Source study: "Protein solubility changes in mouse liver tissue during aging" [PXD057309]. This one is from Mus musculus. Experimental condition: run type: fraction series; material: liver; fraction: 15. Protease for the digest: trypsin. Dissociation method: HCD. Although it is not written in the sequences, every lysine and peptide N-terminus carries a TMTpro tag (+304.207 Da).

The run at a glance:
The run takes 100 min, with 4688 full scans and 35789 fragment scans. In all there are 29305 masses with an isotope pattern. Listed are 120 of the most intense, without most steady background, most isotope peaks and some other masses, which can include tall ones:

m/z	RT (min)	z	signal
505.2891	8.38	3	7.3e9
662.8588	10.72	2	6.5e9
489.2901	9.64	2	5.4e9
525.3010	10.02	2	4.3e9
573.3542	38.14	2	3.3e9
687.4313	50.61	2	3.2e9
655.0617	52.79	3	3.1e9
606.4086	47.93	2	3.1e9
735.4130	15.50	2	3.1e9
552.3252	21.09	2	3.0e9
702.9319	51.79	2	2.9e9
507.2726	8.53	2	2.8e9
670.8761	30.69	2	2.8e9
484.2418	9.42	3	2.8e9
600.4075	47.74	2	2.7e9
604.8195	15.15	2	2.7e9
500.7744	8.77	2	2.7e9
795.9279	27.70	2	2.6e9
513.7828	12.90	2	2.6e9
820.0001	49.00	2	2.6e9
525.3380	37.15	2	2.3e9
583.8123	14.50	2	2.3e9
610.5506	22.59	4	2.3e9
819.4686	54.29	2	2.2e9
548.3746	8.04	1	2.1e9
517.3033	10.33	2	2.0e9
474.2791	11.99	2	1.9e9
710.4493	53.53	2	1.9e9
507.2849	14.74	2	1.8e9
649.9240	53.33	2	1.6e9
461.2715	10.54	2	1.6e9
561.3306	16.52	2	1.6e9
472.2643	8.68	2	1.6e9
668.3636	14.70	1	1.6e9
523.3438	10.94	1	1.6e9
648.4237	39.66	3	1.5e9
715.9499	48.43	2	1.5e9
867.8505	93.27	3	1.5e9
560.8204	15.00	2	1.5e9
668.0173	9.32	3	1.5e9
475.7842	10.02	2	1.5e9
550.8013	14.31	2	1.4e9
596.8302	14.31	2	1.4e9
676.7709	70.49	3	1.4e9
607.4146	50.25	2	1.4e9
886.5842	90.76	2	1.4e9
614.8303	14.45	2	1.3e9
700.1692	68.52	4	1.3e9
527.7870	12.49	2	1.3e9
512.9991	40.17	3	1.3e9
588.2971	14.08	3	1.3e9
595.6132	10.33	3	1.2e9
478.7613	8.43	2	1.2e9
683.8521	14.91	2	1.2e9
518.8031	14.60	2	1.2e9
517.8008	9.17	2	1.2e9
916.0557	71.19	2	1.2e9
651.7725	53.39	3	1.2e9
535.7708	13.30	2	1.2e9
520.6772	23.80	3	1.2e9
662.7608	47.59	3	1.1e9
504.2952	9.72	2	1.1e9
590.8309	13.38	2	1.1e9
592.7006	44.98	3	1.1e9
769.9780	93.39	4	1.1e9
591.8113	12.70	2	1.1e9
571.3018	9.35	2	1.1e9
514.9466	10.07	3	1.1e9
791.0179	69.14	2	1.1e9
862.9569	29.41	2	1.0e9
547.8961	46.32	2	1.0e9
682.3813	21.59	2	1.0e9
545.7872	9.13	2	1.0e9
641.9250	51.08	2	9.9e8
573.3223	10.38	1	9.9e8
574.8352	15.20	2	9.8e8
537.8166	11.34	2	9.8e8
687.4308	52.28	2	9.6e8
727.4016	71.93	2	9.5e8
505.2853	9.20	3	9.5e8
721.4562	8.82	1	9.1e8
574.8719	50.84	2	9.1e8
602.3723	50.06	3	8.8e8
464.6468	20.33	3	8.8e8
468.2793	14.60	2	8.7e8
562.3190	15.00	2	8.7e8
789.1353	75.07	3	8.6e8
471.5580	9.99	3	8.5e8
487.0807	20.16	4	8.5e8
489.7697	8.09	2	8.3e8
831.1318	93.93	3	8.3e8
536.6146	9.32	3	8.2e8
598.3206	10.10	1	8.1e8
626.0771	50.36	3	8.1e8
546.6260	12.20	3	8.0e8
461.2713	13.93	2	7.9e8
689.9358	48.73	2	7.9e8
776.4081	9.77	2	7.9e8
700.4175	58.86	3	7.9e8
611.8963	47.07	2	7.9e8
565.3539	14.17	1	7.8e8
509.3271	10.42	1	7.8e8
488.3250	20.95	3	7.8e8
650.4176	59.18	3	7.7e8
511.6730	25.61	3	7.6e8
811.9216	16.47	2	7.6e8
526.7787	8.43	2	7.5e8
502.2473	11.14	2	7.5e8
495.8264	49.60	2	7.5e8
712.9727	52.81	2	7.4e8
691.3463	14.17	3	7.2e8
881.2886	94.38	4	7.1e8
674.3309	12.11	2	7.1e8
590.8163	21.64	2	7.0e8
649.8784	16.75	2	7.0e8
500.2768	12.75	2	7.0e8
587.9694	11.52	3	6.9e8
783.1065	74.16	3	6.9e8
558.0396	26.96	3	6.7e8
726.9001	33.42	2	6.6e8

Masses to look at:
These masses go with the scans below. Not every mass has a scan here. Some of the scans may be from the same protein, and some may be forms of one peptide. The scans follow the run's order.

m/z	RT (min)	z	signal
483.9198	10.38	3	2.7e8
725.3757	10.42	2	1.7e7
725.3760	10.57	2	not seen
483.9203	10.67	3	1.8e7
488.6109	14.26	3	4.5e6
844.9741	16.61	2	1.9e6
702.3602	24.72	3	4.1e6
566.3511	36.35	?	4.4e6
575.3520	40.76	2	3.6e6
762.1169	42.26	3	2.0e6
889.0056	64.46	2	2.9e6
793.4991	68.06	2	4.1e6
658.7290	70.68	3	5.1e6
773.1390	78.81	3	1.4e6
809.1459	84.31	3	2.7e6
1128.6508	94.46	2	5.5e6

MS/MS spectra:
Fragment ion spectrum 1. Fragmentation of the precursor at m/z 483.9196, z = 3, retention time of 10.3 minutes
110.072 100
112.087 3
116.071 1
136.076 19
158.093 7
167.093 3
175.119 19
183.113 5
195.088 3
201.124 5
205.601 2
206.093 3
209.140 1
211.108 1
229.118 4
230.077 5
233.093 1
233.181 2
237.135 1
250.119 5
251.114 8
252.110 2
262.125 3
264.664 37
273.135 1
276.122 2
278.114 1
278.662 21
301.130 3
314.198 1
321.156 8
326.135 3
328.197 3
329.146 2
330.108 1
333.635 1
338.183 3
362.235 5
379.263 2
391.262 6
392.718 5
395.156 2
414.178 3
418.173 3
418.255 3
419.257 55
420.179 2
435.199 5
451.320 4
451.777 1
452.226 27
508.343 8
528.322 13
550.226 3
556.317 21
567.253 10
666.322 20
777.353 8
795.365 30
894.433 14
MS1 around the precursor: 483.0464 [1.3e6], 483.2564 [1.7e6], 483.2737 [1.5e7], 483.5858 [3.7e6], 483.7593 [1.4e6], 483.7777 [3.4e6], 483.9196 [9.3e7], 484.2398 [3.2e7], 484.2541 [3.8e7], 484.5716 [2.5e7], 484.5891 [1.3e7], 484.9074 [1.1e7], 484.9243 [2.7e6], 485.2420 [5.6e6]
Interpreted peaks:
ion	m/z
y1 +R	175.119
y2 +Y	338.183
y3 +N	452.226
y4 +D	567.253
y5 +V	666.322
y6 +E	795.365
y7 +V	894.433
b1 +G	362.235
b2 +G	419.257
b3 +H	556.317
b3 2+	278.662
b4 2+ +V	328.197
b5 2+ +E	392.718
y1-NH3	158.093
y2-NH3	321.156
y3-NH3	435.199
y4-NH3	550.226
y6-H2O	777.353
a2	391.262
a3	528.322
GH-CO internal	167.093
GH internal	195.088
VE-CO internal	201.124
HV-CO internal	209.140
VE-H2O internal	211.108
VE internal	229.118
DN internal	230.077
HV internal	237.135
NY-CO internal	250.119
NY internal	278.114
VDN internal	329.146
imm(H)	110.072
imm(R-NH3)	112.087
imm(Y)	136.076
Shortlist: {"GGHVEVDNYR": 0.99}
Source protein: Desmocollin-2 (Dsc2, P55292)

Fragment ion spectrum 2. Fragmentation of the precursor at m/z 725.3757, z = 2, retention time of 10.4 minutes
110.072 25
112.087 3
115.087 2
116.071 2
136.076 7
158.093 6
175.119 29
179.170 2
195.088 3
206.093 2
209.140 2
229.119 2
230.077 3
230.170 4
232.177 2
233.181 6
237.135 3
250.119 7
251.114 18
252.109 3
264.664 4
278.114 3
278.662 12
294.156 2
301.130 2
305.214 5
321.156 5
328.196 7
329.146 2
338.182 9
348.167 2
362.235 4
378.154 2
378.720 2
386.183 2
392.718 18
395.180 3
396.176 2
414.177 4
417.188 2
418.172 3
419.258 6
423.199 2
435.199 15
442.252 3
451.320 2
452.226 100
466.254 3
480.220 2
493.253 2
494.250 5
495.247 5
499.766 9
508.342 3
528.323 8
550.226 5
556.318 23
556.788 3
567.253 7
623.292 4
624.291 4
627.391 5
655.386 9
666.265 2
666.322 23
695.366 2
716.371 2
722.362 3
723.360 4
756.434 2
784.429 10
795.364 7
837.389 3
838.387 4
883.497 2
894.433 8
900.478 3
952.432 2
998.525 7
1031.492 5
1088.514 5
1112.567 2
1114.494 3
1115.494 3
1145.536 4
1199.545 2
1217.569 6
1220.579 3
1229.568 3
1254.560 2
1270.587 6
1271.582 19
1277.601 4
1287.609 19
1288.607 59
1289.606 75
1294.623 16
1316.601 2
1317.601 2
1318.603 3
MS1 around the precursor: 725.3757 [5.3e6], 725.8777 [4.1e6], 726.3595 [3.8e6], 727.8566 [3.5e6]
The same neutral mass as scan 1, in a different charge state and at about the same time. Recurring here: scan 1's b5 2+, y1, y2, y3, y4, y5, y6 and y7.
Interpreted peaks:
ion	m/z
y1 +R	175.119
y2 +Y	338.182
y3 +N	452.226
y4 +D	567.253
y5 +V	666.322
y6 +E	795.364
y7 +V	894.433
y8 +H	1031.492
y9 +G	1088.514
b1 +G	362.235
b2 +G	419.258
b3 +H	556.318
b4 +V	655.386
b5 +E	784.429
b5 2+	392.718
b6 +V	883.497
b6 2+	442.252
b7 +D	998.525
b7 2+	499.766
b8 +N	1112.567
b8 2+	556.788
y1-NH3	158.093
y2-NH3	321.156
y3-NH3	435.199
y4-NH3	550.226
a3	528.323
a4	627.391
a5	756.434
parent-H2O 2+	716.371
GH internal	195.088
HV-CO internal	209.140
VE internal	229.119
DN internal	230.077
HV internal	237.135
NY-CO internal	250.119
NY internal	278.114
GHV internal	294.156
VDN internal	329.146
GHVE internal	423.199
imm(H)	110.072
imm(R-NH3)	112.087
imm(Y)	136.076
tag ion	305.214
Shortlist: {"GGHVEVDNYR": 0.99}
Source protein: Desmocollin-2 (Dsc2, P55292)

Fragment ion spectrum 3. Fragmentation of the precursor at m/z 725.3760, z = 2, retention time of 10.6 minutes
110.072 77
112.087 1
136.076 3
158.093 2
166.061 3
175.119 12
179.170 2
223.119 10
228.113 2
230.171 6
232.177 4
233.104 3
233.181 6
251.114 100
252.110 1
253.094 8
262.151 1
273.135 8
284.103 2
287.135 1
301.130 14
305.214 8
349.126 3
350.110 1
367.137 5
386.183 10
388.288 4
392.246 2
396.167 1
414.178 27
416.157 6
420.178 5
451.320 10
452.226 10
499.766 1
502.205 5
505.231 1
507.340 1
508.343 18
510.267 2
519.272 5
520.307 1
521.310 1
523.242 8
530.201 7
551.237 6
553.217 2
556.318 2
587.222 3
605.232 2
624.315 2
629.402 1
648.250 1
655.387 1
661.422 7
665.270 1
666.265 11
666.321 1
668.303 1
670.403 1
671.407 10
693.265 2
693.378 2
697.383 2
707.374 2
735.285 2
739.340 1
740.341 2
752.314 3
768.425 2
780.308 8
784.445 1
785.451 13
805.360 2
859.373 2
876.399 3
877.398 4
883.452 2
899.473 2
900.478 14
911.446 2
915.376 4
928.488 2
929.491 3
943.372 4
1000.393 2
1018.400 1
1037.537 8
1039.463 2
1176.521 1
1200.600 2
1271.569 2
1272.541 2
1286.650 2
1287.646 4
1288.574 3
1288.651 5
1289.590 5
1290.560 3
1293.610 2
Same neutral mass as scan 1, at another charge and at about the same time. Recurring here: scan 1's b3, y1, y3 and y5.
Interpreted peaks:
ion	m/z
y1 +R	175.119
y3 +NY	452.226
y5 +VD	666.321
b3 +GGH	556.318
b4 +V	655.387
b7 2+ +EVD	499.766
y1-NH3	158.093
y7-NH3	877.398
imm(H)	110.072
imm(R-NH3)	112.087
imm(Y)	136.076
tag ion	305.214
Shortlist: {"GGHVEVDNYR": 0.95}
Source protein: Desmocollin-2 (Dsc2, P55292)

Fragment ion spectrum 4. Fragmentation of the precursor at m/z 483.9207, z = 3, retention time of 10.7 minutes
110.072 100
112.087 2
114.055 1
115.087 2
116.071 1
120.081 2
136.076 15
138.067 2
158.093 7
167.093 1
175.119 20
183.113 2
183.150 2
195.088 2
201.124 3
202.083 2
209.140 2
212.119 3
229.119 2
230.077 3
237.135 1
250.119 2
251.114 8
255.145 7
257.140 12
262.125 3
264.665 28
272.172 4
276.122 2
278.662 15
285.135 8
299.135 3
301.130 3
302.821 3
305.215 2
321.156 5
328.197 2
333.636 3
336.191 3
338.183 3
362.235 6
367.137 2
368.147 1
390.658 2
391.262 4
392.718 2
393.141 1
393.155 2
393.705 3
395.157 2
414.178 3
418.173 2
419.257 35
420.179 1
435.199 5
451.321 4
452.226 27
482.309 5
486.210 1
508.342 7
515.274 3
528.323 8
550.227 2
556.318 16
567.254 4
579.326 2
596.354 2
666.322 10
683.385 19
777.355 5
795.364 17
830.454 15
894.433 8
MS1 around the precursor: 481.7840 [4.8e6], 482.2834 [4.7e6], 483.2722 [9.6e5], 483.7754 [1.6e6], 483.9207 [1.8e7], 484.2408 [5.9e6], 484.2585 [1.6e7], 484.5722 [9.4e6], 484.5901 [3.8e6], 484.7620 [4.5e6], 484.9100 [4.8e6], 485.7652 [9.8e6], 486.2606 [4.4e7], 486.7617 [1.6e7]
Same neutral mass as scan 3, at another charge and at about the same time. Shared peaks include scan 3's b3, y1, y3 and y5.
Interpreted peaks:
ion	m/z
y1 +R	175.119
y2 +Y	338.183
y3 +N	452.226
y4 +D	567.254
y5 +V	666.322
y6 +E	795.364
y7 +V	894.433
b1 +G	362.235
b2 +G	419.257
b3 +H	556.318
b3 2+	278.662
b4 2+ +V	328.197
b5 2+ +E	392.718
y1-NH3	158.093
y2-NH3	321.156
y3-NH3	435.199
y4-NH3	550.227
y6-H2O	777.355
a2	391.262
a3	528.323
GH-CO internal	167.093
GH internal	195.088
VE-CO internal	201.124
DN-CO internal	202.083
HV-CO internal	209.140
VE internal	229.119
DN internal	230.077
HV internal	237.135
DNY internal	393.141
imm(H)	110.072
imm(R-NH3)	112.087
imm(Y)	136.076
tag ion	305.215
Shortlist: {"GGHVEVDNYR": 0.99}
Source protein: Desmocollin-2 (Dsc2, P55292)

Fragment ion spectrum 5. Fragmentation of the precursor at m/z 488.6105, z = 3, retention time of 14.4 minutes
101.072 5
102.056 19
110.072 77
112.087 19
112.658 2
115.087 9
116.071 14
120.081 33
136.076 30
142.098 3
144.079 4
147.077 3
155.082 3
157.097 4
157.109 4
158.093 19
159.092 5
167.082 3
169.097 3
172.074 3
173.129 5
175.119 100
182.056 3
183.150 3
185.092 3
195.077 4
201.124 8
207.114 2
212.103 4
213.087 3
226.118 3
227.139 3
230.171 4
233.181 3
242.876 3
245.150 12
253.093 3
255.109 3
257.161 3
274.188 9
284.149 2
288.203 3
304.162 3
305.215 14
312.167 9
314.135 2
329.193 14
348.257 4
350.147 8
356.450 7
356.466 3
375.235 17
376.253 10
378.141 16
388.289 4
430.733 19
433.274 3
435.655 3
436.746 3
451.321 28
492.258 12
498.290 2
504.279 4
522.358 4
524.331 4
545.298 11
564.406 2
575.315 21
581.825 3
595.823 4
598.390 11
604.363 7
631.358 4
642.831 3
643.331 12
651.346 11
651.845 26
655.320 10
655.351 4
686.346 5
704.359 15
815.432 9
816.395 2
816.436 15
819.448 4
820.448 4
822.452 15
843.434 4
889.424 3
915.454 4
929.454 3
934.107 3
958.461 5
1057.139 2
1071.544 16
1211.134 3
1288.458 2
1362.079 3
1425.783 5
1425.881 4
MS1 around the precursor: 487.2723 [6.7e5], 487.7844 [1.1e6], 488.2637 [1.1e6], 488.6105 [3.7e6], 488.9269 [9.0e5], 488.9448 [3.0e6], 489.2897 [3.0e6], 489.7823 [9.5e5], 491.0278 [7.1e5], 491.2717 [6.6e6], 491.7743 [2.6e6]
Interpreted peaks:
ion	m/z
y1 +R	175.119
y2 +V	274.188
y3 +T	375.235
y4 +E	504.279
y5 +A	575.315
y6 +E	704.359
y7 2+ +R	430.733
b1 +A	376.253
b3 +LD	604.363
b7 2+	545.298
b8 2+ +T	595.823
y1-H2O	157.109
y1-NH3	158.093
y2-NH3	257.161
y6-H2O	686.346
y7-NH3	843.434
y8-NH3	958.461
y9-NH3	1071.544
b5-NH3 2+	436.746
a1	348.257
imm(E)	102.056
imm(R-NH3)	112.087
tag ion	305.215
Shortlist: {"ALDREAETVR": 0.99}
Source protein: Desmocollin-2 (Dsc2, P55292)

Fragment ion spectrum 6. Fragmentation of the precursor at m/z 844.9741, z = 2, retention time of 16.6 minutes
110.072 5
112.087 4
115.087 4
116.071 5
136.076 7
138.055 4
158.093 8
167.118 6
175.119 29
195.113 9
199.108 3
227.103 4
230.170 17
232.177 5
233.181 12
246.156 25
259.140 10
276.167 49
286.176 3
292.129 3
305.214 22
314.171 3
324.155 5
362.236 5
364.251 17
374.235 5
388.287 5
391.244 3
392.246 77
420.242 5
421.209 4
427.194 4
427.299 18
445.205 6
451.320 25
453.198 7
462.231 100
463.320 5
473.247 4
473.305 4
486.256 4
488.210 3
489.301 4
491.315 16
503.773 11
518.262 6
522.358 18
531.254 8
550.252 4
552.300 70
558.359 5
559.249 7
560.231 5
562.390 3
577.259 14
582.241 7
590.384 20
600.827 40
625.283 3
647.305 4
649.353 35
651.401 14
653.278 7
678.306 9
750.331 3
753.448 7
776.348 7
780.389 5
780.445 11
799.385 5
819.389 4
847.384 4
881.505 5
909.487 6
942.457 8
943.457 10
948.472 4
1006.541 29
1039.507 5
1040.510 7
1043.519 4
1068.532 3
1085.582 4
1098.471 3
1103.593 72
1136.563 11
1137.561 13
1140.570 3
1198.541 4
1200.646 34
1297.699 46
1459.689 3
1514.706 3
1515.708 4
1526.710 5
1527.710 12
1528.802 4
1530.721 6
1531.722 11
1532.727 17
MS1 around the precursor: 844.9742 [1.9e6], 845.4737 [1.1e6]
Interpreted peaks:
ion	m/z
y1 +K	451.320
y2 +A	522.358
y3 +E	651.401
y6 +PEE	1006.541
y6 2+	503.773
y7 +P	1103.593
y7 2+	552.300
y8 +P	1200.646
y8 2+	600.827
y9 +P	1297.699
y9 2+	649.353
b1 +S	392.246
b2 +P	489.301
y7-H2O	1085.582
a1	364.251
a3	558.359
PP-CO internal	167.118
PP internal	195.113
PE-CO internal	199.108
PE internal	227.103
PPE internal	324.155
PPPE internal	421.209
PPEE internal	453.198
PPPPE internal	518.262
PPPEE internal	550.252
PPEEE internal	582.241
PPPPEE internal	647.305
PPEEEA internal	653.278
tag ion	305.214
Shortlist: {"SPPPPEEEAK": 0.99}
Source protein: Heterogeneous nuclear ribonucleoprotein U-like protein 2 (Hnrnpul2, Q00PI9)

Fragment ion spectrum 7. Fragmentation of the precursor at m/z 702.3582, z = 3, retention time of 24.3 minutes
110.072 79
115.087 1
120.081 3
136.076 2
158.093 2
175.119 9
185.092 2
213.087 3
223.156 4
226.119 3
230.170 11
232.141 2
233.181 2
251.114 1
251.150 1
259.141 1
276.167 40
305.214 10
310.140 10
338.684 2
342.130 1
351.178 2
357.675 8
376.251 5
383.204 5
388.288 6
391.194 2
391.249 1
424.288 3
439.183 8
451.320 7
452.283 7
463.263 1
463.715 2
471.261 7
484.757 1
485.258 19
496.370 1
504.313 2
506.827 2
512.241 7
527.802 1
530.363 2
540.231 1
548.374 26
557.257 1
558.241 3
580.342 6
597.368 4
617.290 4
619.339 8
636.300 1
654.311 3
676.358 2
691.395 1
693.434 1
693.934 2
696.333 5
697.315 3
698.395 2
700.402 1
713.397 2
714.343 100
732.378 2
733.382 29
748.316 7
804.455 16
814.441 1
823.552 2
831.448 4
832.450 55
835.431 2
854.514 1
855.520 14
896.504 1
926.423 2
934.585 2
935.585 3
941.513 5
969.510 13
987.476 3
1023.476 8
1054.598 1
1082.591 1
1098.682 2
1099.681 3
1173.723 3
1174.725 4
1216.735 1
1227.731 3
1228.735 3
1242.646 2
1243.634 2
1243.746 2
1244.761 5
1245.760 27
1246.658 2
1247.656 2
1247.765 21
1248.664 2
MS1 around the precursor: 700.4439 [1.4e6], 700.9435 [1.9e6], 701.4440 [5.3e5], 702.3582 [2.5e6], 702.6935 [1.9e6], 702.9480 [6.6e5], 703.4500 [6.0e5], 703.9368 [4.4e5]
Interpreted peaks:
ion	m/z
y1 +R	175.119
y2 +T	276.167
y3 +D	391.194
y5 +PE	617.290
y6 +P	714.343
y6 2+	357.675
y8 +PD	926.423
y8 2+	463.715
y9 +P	1023.476
y9 2+	512.241
b1 +A	376.251
b2 +Q	504.313
b3 +D	619.339
b4 +G	676.358
b5 +G	733.382
b6 +V	832.450
b7 +H	969.510
b7 2+	485.258
b8 +I	1082.591
y1-NH3	158.093
y2-NH3	259.141
y6-H2O	696.333
y6-NH3	697.315
b6-H2O	814.441
a6	804.455
a7	941.513
a8	1054.598
PD-CO internal	185.092
PD internal	213.087
HI-CO internal	223.156
HI internal	251.150
PPD internal	310.140
PED internal	342.130
GGVH internal	351.178
DPPE internal	439.183
PPEDT internal	540.231
imm(H)	110.072
tag ion	305.214
Shortlist: {"AQDGGVHIPPDPPEDTR": 0.99}
Source protein: Uncharacterized protein C2orf72 homolog (Q9CYS6)

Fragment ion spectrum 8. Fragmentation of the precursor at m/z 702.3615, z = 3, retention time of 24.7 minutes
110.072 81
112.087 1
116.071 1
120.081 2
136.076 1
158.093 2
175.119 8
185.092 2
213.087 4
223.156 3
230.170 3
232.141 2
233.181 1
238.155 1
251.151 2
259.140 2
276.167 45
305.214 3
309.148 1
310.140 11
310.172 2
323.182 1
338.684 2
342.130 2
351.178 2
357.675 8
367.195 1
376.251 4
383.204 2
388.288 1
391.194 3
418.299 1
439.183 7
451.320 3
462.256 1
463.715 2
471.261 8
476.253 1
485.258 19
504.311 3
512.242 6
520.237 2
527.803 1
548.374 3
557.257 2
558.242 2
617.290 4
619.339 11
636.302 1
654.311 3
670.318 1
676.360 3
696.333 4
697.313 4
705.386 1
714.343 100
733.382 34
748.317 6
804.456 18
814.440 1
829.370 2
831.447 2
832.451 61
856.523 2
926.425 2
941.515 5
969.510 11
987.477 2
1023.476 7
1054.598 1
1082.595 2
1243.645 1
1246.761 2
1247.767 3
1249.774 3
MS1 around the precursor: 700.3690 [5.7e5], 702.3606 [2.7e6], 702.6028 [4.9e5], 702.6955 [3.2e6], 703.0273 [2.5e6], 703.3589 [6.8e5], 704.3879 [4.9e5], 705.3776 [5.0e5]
The same precursor as scan 7 and at about the same time. The peaks in common include scan 7's y3, y5, y6, y6 2+, y8, y8 2+, y9 and y9 2+.
Interpreted peaks:
ion	m/z
y1 +R	175.119
y2 +T	276.167
y3 +D	391.194
y4 +E	520.237
y5 +P	617.290
y5 2+	309.148
y6 +P	714.343
y6 2+	357.675
y7 +D	829.370
y8 +P	926.425
y8 2+	463.715
y9 +P	1023.476
y9 2+	512.242
b1 +A	376.251
b2 +Q	504.311
b3 +D	619.339
b4 +G	676.360
b5 +G	733.382
b6 +V	832.451
b7 +H	969.510
b7 2+	485.258
b8 +I	1082.595
y1-NH3	158.093
y2-NH3	259.140
y6-H2O	696.333
y6-NH3	697.313
b6-H2O	814.440
b7-H2O 2+	476.253
a5	705.386
a6	804.456
a7	941.515
a8	1054.598
PD-CO internal	185.092
PD internal	213.087
HI-CO internal	223.156
HI internal	251.151
PPD internal	310.140
PED internal	342.130
GGVH internal	351.178
DPPE internal	439.183
imm(H)	110.072
imm(R-NH3)	112.087
tag ion	305.214
Shortlist: {"AQDGGVHIPPDPPEDTR": 0.99}
Source protein: Uncharacterized protein C2orf72 homolog (Q9CYS6)

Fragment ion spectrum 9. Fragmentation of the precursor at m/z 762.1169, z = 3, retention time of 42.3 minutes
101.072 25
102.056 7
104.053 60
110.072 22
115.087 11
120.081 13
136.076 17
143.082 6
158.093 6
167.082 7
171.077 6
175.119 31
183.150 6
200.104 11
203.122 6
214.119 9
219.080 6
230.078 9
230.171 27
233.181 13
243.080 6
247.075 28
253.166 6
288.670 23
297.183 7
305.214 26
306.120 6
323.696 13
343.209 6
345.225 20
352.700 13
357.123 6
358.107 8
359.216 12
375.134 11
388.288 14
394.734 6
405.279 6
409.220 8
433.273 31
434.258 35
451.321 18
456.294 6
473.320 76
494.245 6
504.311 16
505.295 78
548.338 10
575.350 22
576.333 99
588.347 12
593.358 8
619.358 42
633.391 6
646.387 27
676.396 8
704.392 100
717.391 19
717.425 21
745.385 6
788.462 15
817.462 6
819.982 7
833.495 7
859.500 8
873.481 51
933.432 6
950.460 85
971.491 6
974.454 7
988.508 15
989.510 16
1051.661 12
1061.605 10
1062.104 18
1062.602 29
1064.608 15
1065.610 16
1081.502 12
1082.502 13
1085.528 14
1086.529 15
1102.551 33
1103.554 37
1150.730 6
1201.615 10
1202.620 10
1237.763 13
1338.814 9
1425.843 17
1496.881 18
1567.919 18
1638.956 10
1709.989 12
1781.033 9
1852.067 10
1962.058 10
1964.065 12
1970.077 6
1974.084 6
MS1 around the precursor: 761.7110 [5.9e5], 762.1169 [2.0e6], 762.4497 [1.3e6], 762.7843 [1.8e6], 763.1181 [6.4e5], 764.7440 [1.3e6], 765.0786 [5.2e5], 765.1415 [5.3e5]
Interpreted peaks:
ion	m/z
y1 +R	175.119
y3 +FS	409.220
y5 +PI	619.358
y6 +K	1051.661
y7 +V	1150.730
y8 +S	1237.763
y9 +T	1338.814
y10 +S	1425.843
y11 +A	1496.881
y12 +A	1567.919
y13 +A	1638.956
y13 2+	819.982
y14 +A	1709.989
y15 +A	1781.033
y16 +A	1852.067
b1 +Q	433.273
b2 +A	504.311
b3 +A	575.350
b4 +A	646.387
b5 +A	717.425
b6 +A	788.462
b7 +A	859.500
b12 2+	833.495
y1-NH3	158.093
a1	405.279
AAA internal	214.119
imm(Q)	101.072
imm(F)	120.081
tag ion	305.214
Shortlist: {"QAAAAAASTSVKPIFSR": 0.99}
Source protein: NADH dehydrogenase [ubiquinone] 1 alpha subcomplex subunit 6 (Ndufa6, Q9CQZ5)

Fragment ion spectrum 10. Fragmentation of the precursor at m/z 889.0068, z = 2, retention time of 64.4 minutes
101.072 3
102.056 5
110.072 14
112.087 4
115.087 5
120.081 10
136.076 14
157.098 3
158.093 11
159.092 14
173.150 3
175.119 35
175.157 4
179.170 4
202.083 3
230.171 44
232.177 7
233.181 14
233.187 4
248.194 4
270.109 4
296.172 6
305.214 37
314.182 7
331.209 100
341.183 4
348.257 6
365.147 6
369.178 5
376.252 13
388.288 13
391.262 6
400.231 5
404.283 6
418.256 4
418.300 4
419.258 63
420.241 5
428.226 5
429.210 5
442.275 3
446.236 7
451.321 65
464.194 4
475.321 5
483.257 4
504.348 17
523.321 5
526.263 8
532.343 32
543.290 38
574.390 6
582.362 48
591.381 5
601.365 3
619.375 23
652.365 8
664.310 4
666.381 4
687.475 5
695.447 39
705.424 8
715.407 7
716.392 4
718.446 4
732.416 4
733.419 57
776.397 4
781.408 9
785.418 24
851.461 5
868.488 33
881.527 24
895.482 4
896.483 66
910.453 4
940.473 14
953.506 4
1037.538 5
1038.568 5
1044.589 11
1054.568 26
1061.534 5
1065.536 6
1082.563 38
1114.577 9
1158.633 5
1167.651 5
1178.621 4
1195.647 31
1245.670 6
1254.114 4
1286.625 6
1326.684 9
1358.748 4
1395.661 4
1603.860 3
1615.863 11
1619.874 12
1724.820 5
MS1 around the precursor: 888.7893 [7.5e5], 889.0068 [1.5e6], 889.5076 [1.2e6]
Interpreted peaks:
ion	m/z
y1 +K	451.321
y2 +M	582.362
y3 +L	695.447
y4 +W	881.527
y5 +Y	1044.589
y6 +N	1158.633
y7 +S	1245.670
y8 +L	1358.748
b1 +N	419.258
b2 +L	532.343
b3 +S	619.375
b4 +N	733.419
b5 +Y	896.483
b6 +W	1082.563
b7 +L	1195.647
b8 +M	1326.684
b3-H2O	601.365
b4-H2O	715.407
b4-NH3	716.392
b6-NH3	1065.536
b7-NH3	1178.621
a1	391.262
a2	504.348
a3	591.381
a4	705.424
a5	868.488
a6	1054.568
a7	1167.651
SN internal	202.083
SNY internal	365.147
NYW internal	464.194
imm(Y)	136.076
imm(W)	159.092
tag ion	305.214
Shortlist: {"NLSNYWLMK": 0.99}
Source protein: Thymocyte nuclear protein 1 (Thyn1, Q91YJ3)

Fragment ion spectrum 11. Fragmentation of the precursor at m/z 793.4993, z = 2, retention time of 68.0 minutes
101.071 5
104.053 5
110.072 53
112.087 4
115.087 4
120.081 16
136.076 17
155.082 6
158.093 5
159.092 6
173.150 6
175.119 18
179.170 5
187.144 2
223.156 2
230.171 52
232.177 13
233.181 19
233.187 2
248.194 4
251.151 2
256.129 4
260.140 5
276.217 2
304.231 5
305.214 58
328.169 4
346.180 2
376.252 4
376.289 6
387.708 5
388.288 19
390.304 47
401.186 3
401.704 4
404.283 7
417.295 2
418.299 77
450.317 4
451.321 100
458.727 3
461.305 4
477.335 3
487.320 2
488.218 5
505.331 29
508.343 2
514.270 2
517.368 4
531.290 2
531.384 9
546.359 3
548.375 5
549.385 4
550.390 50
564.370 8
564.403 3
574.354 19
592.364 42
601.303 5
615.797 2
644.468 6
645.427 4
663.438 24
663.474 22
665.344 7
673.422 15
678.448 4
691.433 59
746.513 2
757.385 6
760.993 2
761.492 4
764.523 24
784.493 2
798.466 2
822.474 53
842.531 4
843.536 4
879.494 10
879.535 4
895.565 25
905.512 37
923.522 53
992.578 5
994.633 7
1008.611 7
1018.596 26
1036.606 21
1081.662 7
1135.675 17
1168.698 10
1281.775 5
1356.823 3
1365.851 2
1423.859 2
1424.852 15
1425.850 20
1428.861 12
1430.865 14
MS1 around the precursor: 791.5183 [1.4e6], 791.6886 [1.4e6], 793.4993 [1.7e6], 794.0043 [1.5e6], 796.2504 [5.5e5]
Interpreted peaks:
ion	m/z
y1 +K	451.321
y2 +V	550.390
y3 +I	663.474
y4 +T	764.523
y5 +M	895.565
y6 +V	994.633
y7 +S	1081.662
y8 +S	1168.698
b1 +L	418.299
b2 +S	505.331
b3 +S	592.364
b4 +V	691.433
b5 +M	822.474
b6 +T	923.522
b7 +I	1036.606
b8 +V	1135.675
y4-H2O	746.513
b2-H2O	487.320
b3-H2O	574.354
b4-H2O	673.422
b6-H2O	905.512
b7-H2O	1018.596
a1	390.304
a2	477.335
a3	564.370
a4	663.438
a7	1008.611
parent-H2O 2+	784.493
MTI-H2O internal	328.169
MTI internal	346.180
imm(M)	104.053
tag ion	305.214
Shortlist: {"LSSVMTIVK": 0.99}
Source protein: rRNA methyltransferase 3, mitochondrial (Mrm3, Q5ND52)

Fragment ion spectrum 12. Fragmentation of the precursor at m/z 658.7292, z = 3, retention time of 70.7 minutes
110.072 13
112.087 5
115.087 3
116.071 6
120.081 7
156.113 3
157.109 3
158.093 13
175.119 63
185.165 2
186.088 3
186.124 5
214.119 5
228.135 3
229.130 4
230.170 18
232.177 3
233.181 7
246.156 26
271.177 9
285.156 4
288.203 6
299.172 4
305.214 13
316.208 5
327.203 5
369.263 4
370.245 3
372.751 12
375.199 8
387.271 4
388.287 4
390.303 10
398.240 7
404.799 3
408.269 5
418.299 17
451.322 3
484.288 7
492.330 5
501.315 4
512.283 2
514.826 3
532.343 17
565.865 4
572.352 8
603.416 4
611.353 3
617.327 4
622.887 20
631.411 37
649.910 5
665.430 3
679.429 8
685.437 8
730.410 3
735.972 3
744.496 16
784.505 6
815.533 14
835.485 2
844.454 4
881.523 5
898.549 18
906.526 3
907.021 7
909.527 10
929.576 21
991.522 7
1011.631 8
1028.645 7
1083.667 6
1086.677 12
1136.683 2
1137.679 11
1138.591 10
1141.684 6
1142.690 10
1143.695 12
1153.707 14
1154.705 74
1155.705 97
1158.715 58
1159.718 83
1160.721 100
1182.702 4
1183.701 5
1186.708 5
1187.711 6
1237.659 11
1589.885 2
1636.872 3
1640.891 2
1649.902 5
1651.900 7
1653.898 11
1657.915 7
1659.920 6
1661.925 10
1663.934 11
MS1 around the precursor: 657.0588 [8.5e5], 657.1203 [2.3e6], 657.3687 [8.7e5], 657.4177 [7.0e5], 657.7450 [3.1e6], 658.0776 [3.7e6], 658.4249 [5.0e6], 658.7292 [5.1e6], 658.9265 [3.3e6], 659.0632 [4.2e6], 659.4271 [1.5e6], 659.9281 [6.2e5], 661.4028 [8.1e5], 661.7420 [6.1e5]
Interpreted peaks:
ion	m/z
y1 +R	175.119
y2 +A	246.156
y3 +E	375.199
y5 +LE	617.327
y6 +I	730.410
y7 +N	844.454
y8 +F	991.522
y9 +F	1138.591
y10 +V	1237.659
b1 2+ +K	369.263
b3 2+ +VF	492.330
b4 2+ +F	565.865
b5 2+ +N	622.887
b6 2+ +I	679.429
b7 2+ +L	735.972
y1-H2O	157.109
y1-NH3	158.093
y2-NH3	229.130
imm(R-NH3)	112.087
imm(F)	120.081
tag ion	305.214
Shortlist: {"KVFFNILEEAR": 0.99}
Source protein: Mitochondrial chaperone BCS1 (Bcs1l, Q9CZP5)
Probably mixed in: LNVLANVIR, charge 2, m/z 658.42; its peaks: y2 288.203, y3 387.271, y4 501.315, b2 532.343, y5 572.352, b3 631.411, y6 685.437, b4 744.496, y7 784.505, b5 815.533, y8 898.549, b6 929.576, b7 1028.645

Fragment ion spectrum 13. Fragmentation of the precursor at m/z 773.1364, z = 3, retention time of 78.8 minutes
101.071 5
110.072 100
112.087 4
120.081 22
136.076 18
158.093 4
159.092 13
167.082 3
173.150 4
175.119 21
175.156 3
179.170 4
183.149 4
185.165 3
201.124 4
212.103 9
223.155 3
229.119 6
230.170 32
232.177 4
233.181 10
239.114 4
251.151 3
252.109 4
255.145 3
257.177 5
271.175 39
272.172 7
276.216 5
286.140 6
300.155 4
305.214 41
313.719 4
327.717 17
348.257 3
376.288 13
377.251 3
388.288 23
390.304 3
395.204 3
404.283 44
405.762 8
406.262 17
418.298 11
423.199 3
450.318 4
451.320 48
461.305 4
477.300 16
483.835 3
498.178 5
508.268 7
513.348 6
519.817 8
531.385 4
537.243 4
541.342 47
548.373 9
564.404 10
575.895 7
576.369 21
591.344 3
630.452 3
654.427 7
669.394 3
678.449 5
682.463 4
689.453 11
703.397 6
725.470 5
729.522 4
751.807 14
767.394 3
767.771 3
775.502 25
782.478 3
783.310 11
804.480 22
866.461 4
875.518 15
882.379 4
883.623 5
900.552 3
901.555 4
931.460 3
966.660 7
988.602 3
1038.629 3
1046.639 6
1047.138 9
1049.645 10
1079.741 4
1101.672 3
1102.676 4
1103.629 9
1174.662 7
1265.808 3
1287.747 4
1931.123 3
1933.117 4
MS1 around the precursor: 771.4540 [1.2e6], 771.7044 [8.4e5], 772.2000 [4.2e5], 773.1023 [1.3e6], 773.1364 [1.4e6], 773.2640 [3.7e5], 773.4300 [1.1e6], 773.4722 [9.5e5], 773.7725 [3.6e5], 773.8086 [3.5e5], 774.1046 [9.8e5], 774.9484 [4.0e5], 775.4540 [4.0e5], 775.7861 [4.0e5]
Interpreted peaks:
ion	m/z
y1 +K	451.320
y2 +K	883.623
b1 +T	406.262
b2 +A	477.300
b3 +V	576.369
b4 +L	689.453
b5 +D	804.480
b6 +A	875.518
b7 +I	988.602
b8 +D	1103.629
b9 +A	1174.662
b10 +L	1287.747
y3-CH4SO	966.660
y4-CH4SO	1079.741
y6-CH4SO	1265.808
a3	548.373
parent-CH4SO 3+	751.807
tag ion	305.214
Shortlist: {"TAVLDAIDALM[+15.9949]KK": 0.99}
Source protein: Ran GTPase-activating protein 1 (Rangap1, P46061)

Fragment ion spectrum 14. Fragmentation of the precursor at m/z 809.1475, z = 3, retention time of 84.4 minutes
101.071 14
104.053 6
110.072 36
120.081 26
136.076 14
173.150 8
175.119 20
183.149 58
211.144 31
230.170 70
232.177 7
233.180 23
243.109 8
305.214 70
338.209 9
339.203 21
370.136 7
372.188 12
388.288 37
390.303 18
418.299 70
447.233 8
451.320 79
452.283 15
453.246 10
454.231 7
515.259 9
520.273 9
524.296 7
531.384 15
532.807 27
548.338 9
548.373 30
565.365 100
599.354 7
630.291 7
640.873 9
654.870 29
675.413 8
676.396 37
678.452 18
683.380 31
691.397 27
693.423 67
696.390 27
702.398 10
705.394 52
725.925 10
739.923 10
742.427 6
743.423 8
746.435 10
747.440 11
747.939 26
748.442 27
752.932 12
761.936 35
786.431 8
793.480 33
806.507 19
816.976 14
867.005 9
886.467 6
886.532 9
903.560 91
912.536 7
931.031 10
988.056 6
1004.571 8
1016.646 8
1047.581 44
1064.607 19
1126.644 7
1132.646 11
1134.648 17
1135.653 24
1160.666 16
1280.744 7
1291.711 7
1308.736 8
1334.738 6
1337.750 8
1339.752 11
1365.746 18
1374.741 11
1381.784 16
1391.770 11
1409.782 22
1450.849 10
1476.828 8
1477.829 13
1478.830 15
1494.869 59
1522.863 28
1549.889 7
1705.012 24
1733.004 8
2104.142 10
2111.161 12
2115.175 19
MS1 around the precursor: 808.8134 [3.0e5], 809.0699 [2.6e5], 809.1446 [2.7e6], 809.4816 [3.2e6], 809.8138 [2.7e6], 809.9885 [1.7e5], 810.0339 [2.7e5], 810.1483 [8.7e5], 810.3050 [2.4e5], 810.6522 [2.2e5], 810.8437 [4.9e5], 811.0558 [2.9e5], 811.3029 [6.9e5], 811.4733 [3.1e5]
Interpreted peaks:
ion	m/z
y1 +K	451.320
y3 +QN	693.423
y4 +I	806.507
y5 +P	903.560
y5 2+	452.283
y6 +L	1016.646
y11 2+	816.976
y14 2+ +FLD	1004.571
b1 +L	418.299
b2 +F	565.365
b3 +L	678.452
b4 +D	793.480
b6 +RD	1064.607
b6 2+	532.807
b8 +LM	1308.736
b8 2+	654.870
b9 +T	1409.782
b9 2+	705.394
b10 +L	1522.863
b10 2+	761.936
b12 +PI	1733.004
b12 2+	867.005
b13 2+ +Q	931.031
b14 2+ +N	988.056
y2-NH3	548.338
y3-H2O	675.413
y3-NH3	676.396
y5-NH3	886.532
b6-NH3	1047.581
b6-NH3 2+	524.296
b7-NH3	1160.666
b8-NH3	1291.711
b9-H2O	1391.770
b9-H2O 2+	696.390
b10-H2O 2+	752.932
a1	390.303
a8	1280.744
a9	1381.784
a10	1494.869
a12	1705.012
LP-CO internal	183.149
LP internal	211.144
QN internal	243.109
PIQ internal	339.203
PIQN internal	453.246
imm(Q)	101.071
imm(M)	104.053
imm(F)	120.081
tag ion	305.214
Shortlist: {"LFLDRDLMTLPIQNK": 0.99}
Source protein: Ferrochelatase, mitochondrial (Fech, P22315)

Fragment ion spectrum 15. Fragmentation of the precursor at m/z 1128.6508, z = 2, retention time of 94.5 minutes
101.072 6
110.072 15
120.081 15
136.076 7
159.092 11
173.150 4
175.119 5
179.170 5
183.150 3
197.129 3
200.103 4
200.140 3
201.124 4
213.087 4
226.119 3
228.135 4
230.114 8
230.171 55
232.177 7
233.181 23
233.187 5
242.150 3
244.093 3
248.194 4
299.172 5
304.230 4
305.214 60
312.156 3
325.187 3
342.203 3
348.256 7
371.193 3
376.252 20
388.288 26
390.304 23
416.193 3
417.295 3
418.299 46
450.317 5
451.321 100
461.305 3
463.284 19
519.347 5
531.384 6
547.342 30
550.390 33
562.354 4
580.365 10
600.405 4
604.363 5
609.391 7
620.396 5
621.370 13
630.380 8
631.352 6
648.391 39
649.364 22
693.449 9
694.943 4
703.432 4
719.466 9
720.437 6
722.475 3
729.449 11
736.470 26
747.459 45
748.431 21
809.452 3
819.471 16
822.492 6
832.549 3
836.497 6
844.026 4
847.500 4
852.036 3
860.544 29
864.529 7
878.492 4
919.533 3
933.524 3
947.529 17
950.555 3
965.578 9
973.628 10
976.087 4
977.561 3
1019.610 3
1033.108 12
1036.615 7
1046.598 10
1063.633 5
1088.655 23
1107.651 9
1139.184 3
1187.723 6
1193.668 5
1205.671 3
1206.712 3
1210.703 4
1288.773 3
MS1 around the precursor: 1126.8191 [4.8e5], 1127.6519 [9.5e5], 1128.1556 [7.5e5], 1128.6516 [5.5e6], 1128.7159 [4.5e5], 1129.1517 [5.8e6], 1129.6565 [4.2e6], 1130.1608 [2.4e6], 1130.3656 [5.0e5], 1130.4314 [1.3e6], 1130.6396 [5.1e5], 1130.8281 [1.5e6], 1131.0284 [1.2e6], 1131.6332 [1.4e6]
Interpreted peaks:
ion	m/z
y1 +K	451.321
y2 +E	580.365
y3 +L	693.449
y4 +E	822.492
y5 +Q	950.555
y6 +L	1063.633
y7 +F	1210.703
b1 +A	376.252
b2 +S	463.284
b3 +W	649.364
b4 +V	748.431
b5 +A	819.471
b6 +Q	947.529
b7 +V	1046.598
b8 +F	1193.668
y2-H2O	562.354
y5-NH3	933.524
b3-H2O	631.352
a1	348.256
a3	621.370
a4	720.437
a6	919.533
VAQ internal	299.172
LQE internal	371.193
imm(Q)	101.072
imm(F)	120.081
imm(W)	159.092
tag ion	305.214
Shortlist: {"ASWVAQVFLQELEK": 0.99}
Source protein: Tetratricopeptide repeat protein 7A (Ttc7a, Q8BGB2)

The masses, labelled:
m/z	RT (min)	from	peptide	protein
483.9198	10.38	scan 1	GGHVEVDNYR	Dsc2
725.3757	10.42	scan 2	GGHVEVDNYR	Dsc2
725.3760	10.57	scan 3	GGHVEVDNYR	Dsc2
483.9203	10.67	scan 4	GGHVEVDNYR	Dsc2
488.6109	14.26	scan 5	ALDREAETVR	Dsc2
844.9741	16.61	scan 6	SPPPPEEEAK	Hnrnpul2
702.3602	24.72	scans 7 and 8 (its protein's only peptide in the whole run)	AQDGGVHIPPDPPEDTR	Uncharacterized protein C2orf72 homolog (Q9CYS6) (rests on one peptide)
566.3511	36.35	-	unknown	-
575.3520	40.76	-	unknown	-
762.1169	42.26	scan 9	QAAAAAASTSVKPIFSR	Ndufa6
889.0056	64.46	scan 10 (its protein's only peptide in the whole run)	NLSNYWLMK	Thyn1 (rests on one peptide)
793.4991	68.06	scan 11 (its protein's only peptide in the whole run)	LSSVMTIVK	Mrm3 (rests on one peptide)
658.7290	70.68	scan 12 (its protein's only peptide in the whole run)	KVFFNILEEAR	Bcs1l (rests on one peptide)
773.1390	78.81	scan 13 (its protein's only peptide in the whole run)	TAVLDAIDALM[+15.9949]KK	Rangap1 (rests on one peptide)
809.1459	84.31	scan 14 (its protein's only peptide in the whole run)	LFLDRDLMTLPIQNK	Fech (rests on one peptide)
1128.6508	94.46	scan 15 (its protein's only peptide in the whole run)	ASWVAQVFLQELEK	Ttc7a (rests on one peptide)

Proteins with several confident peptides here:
- Scans 1, 2, 3, 4 and 5: 2 peptides of Desmocollin-2 (Dsc2, P55292). These scans cover residues 532-541 and 812-821 of its 902 residues.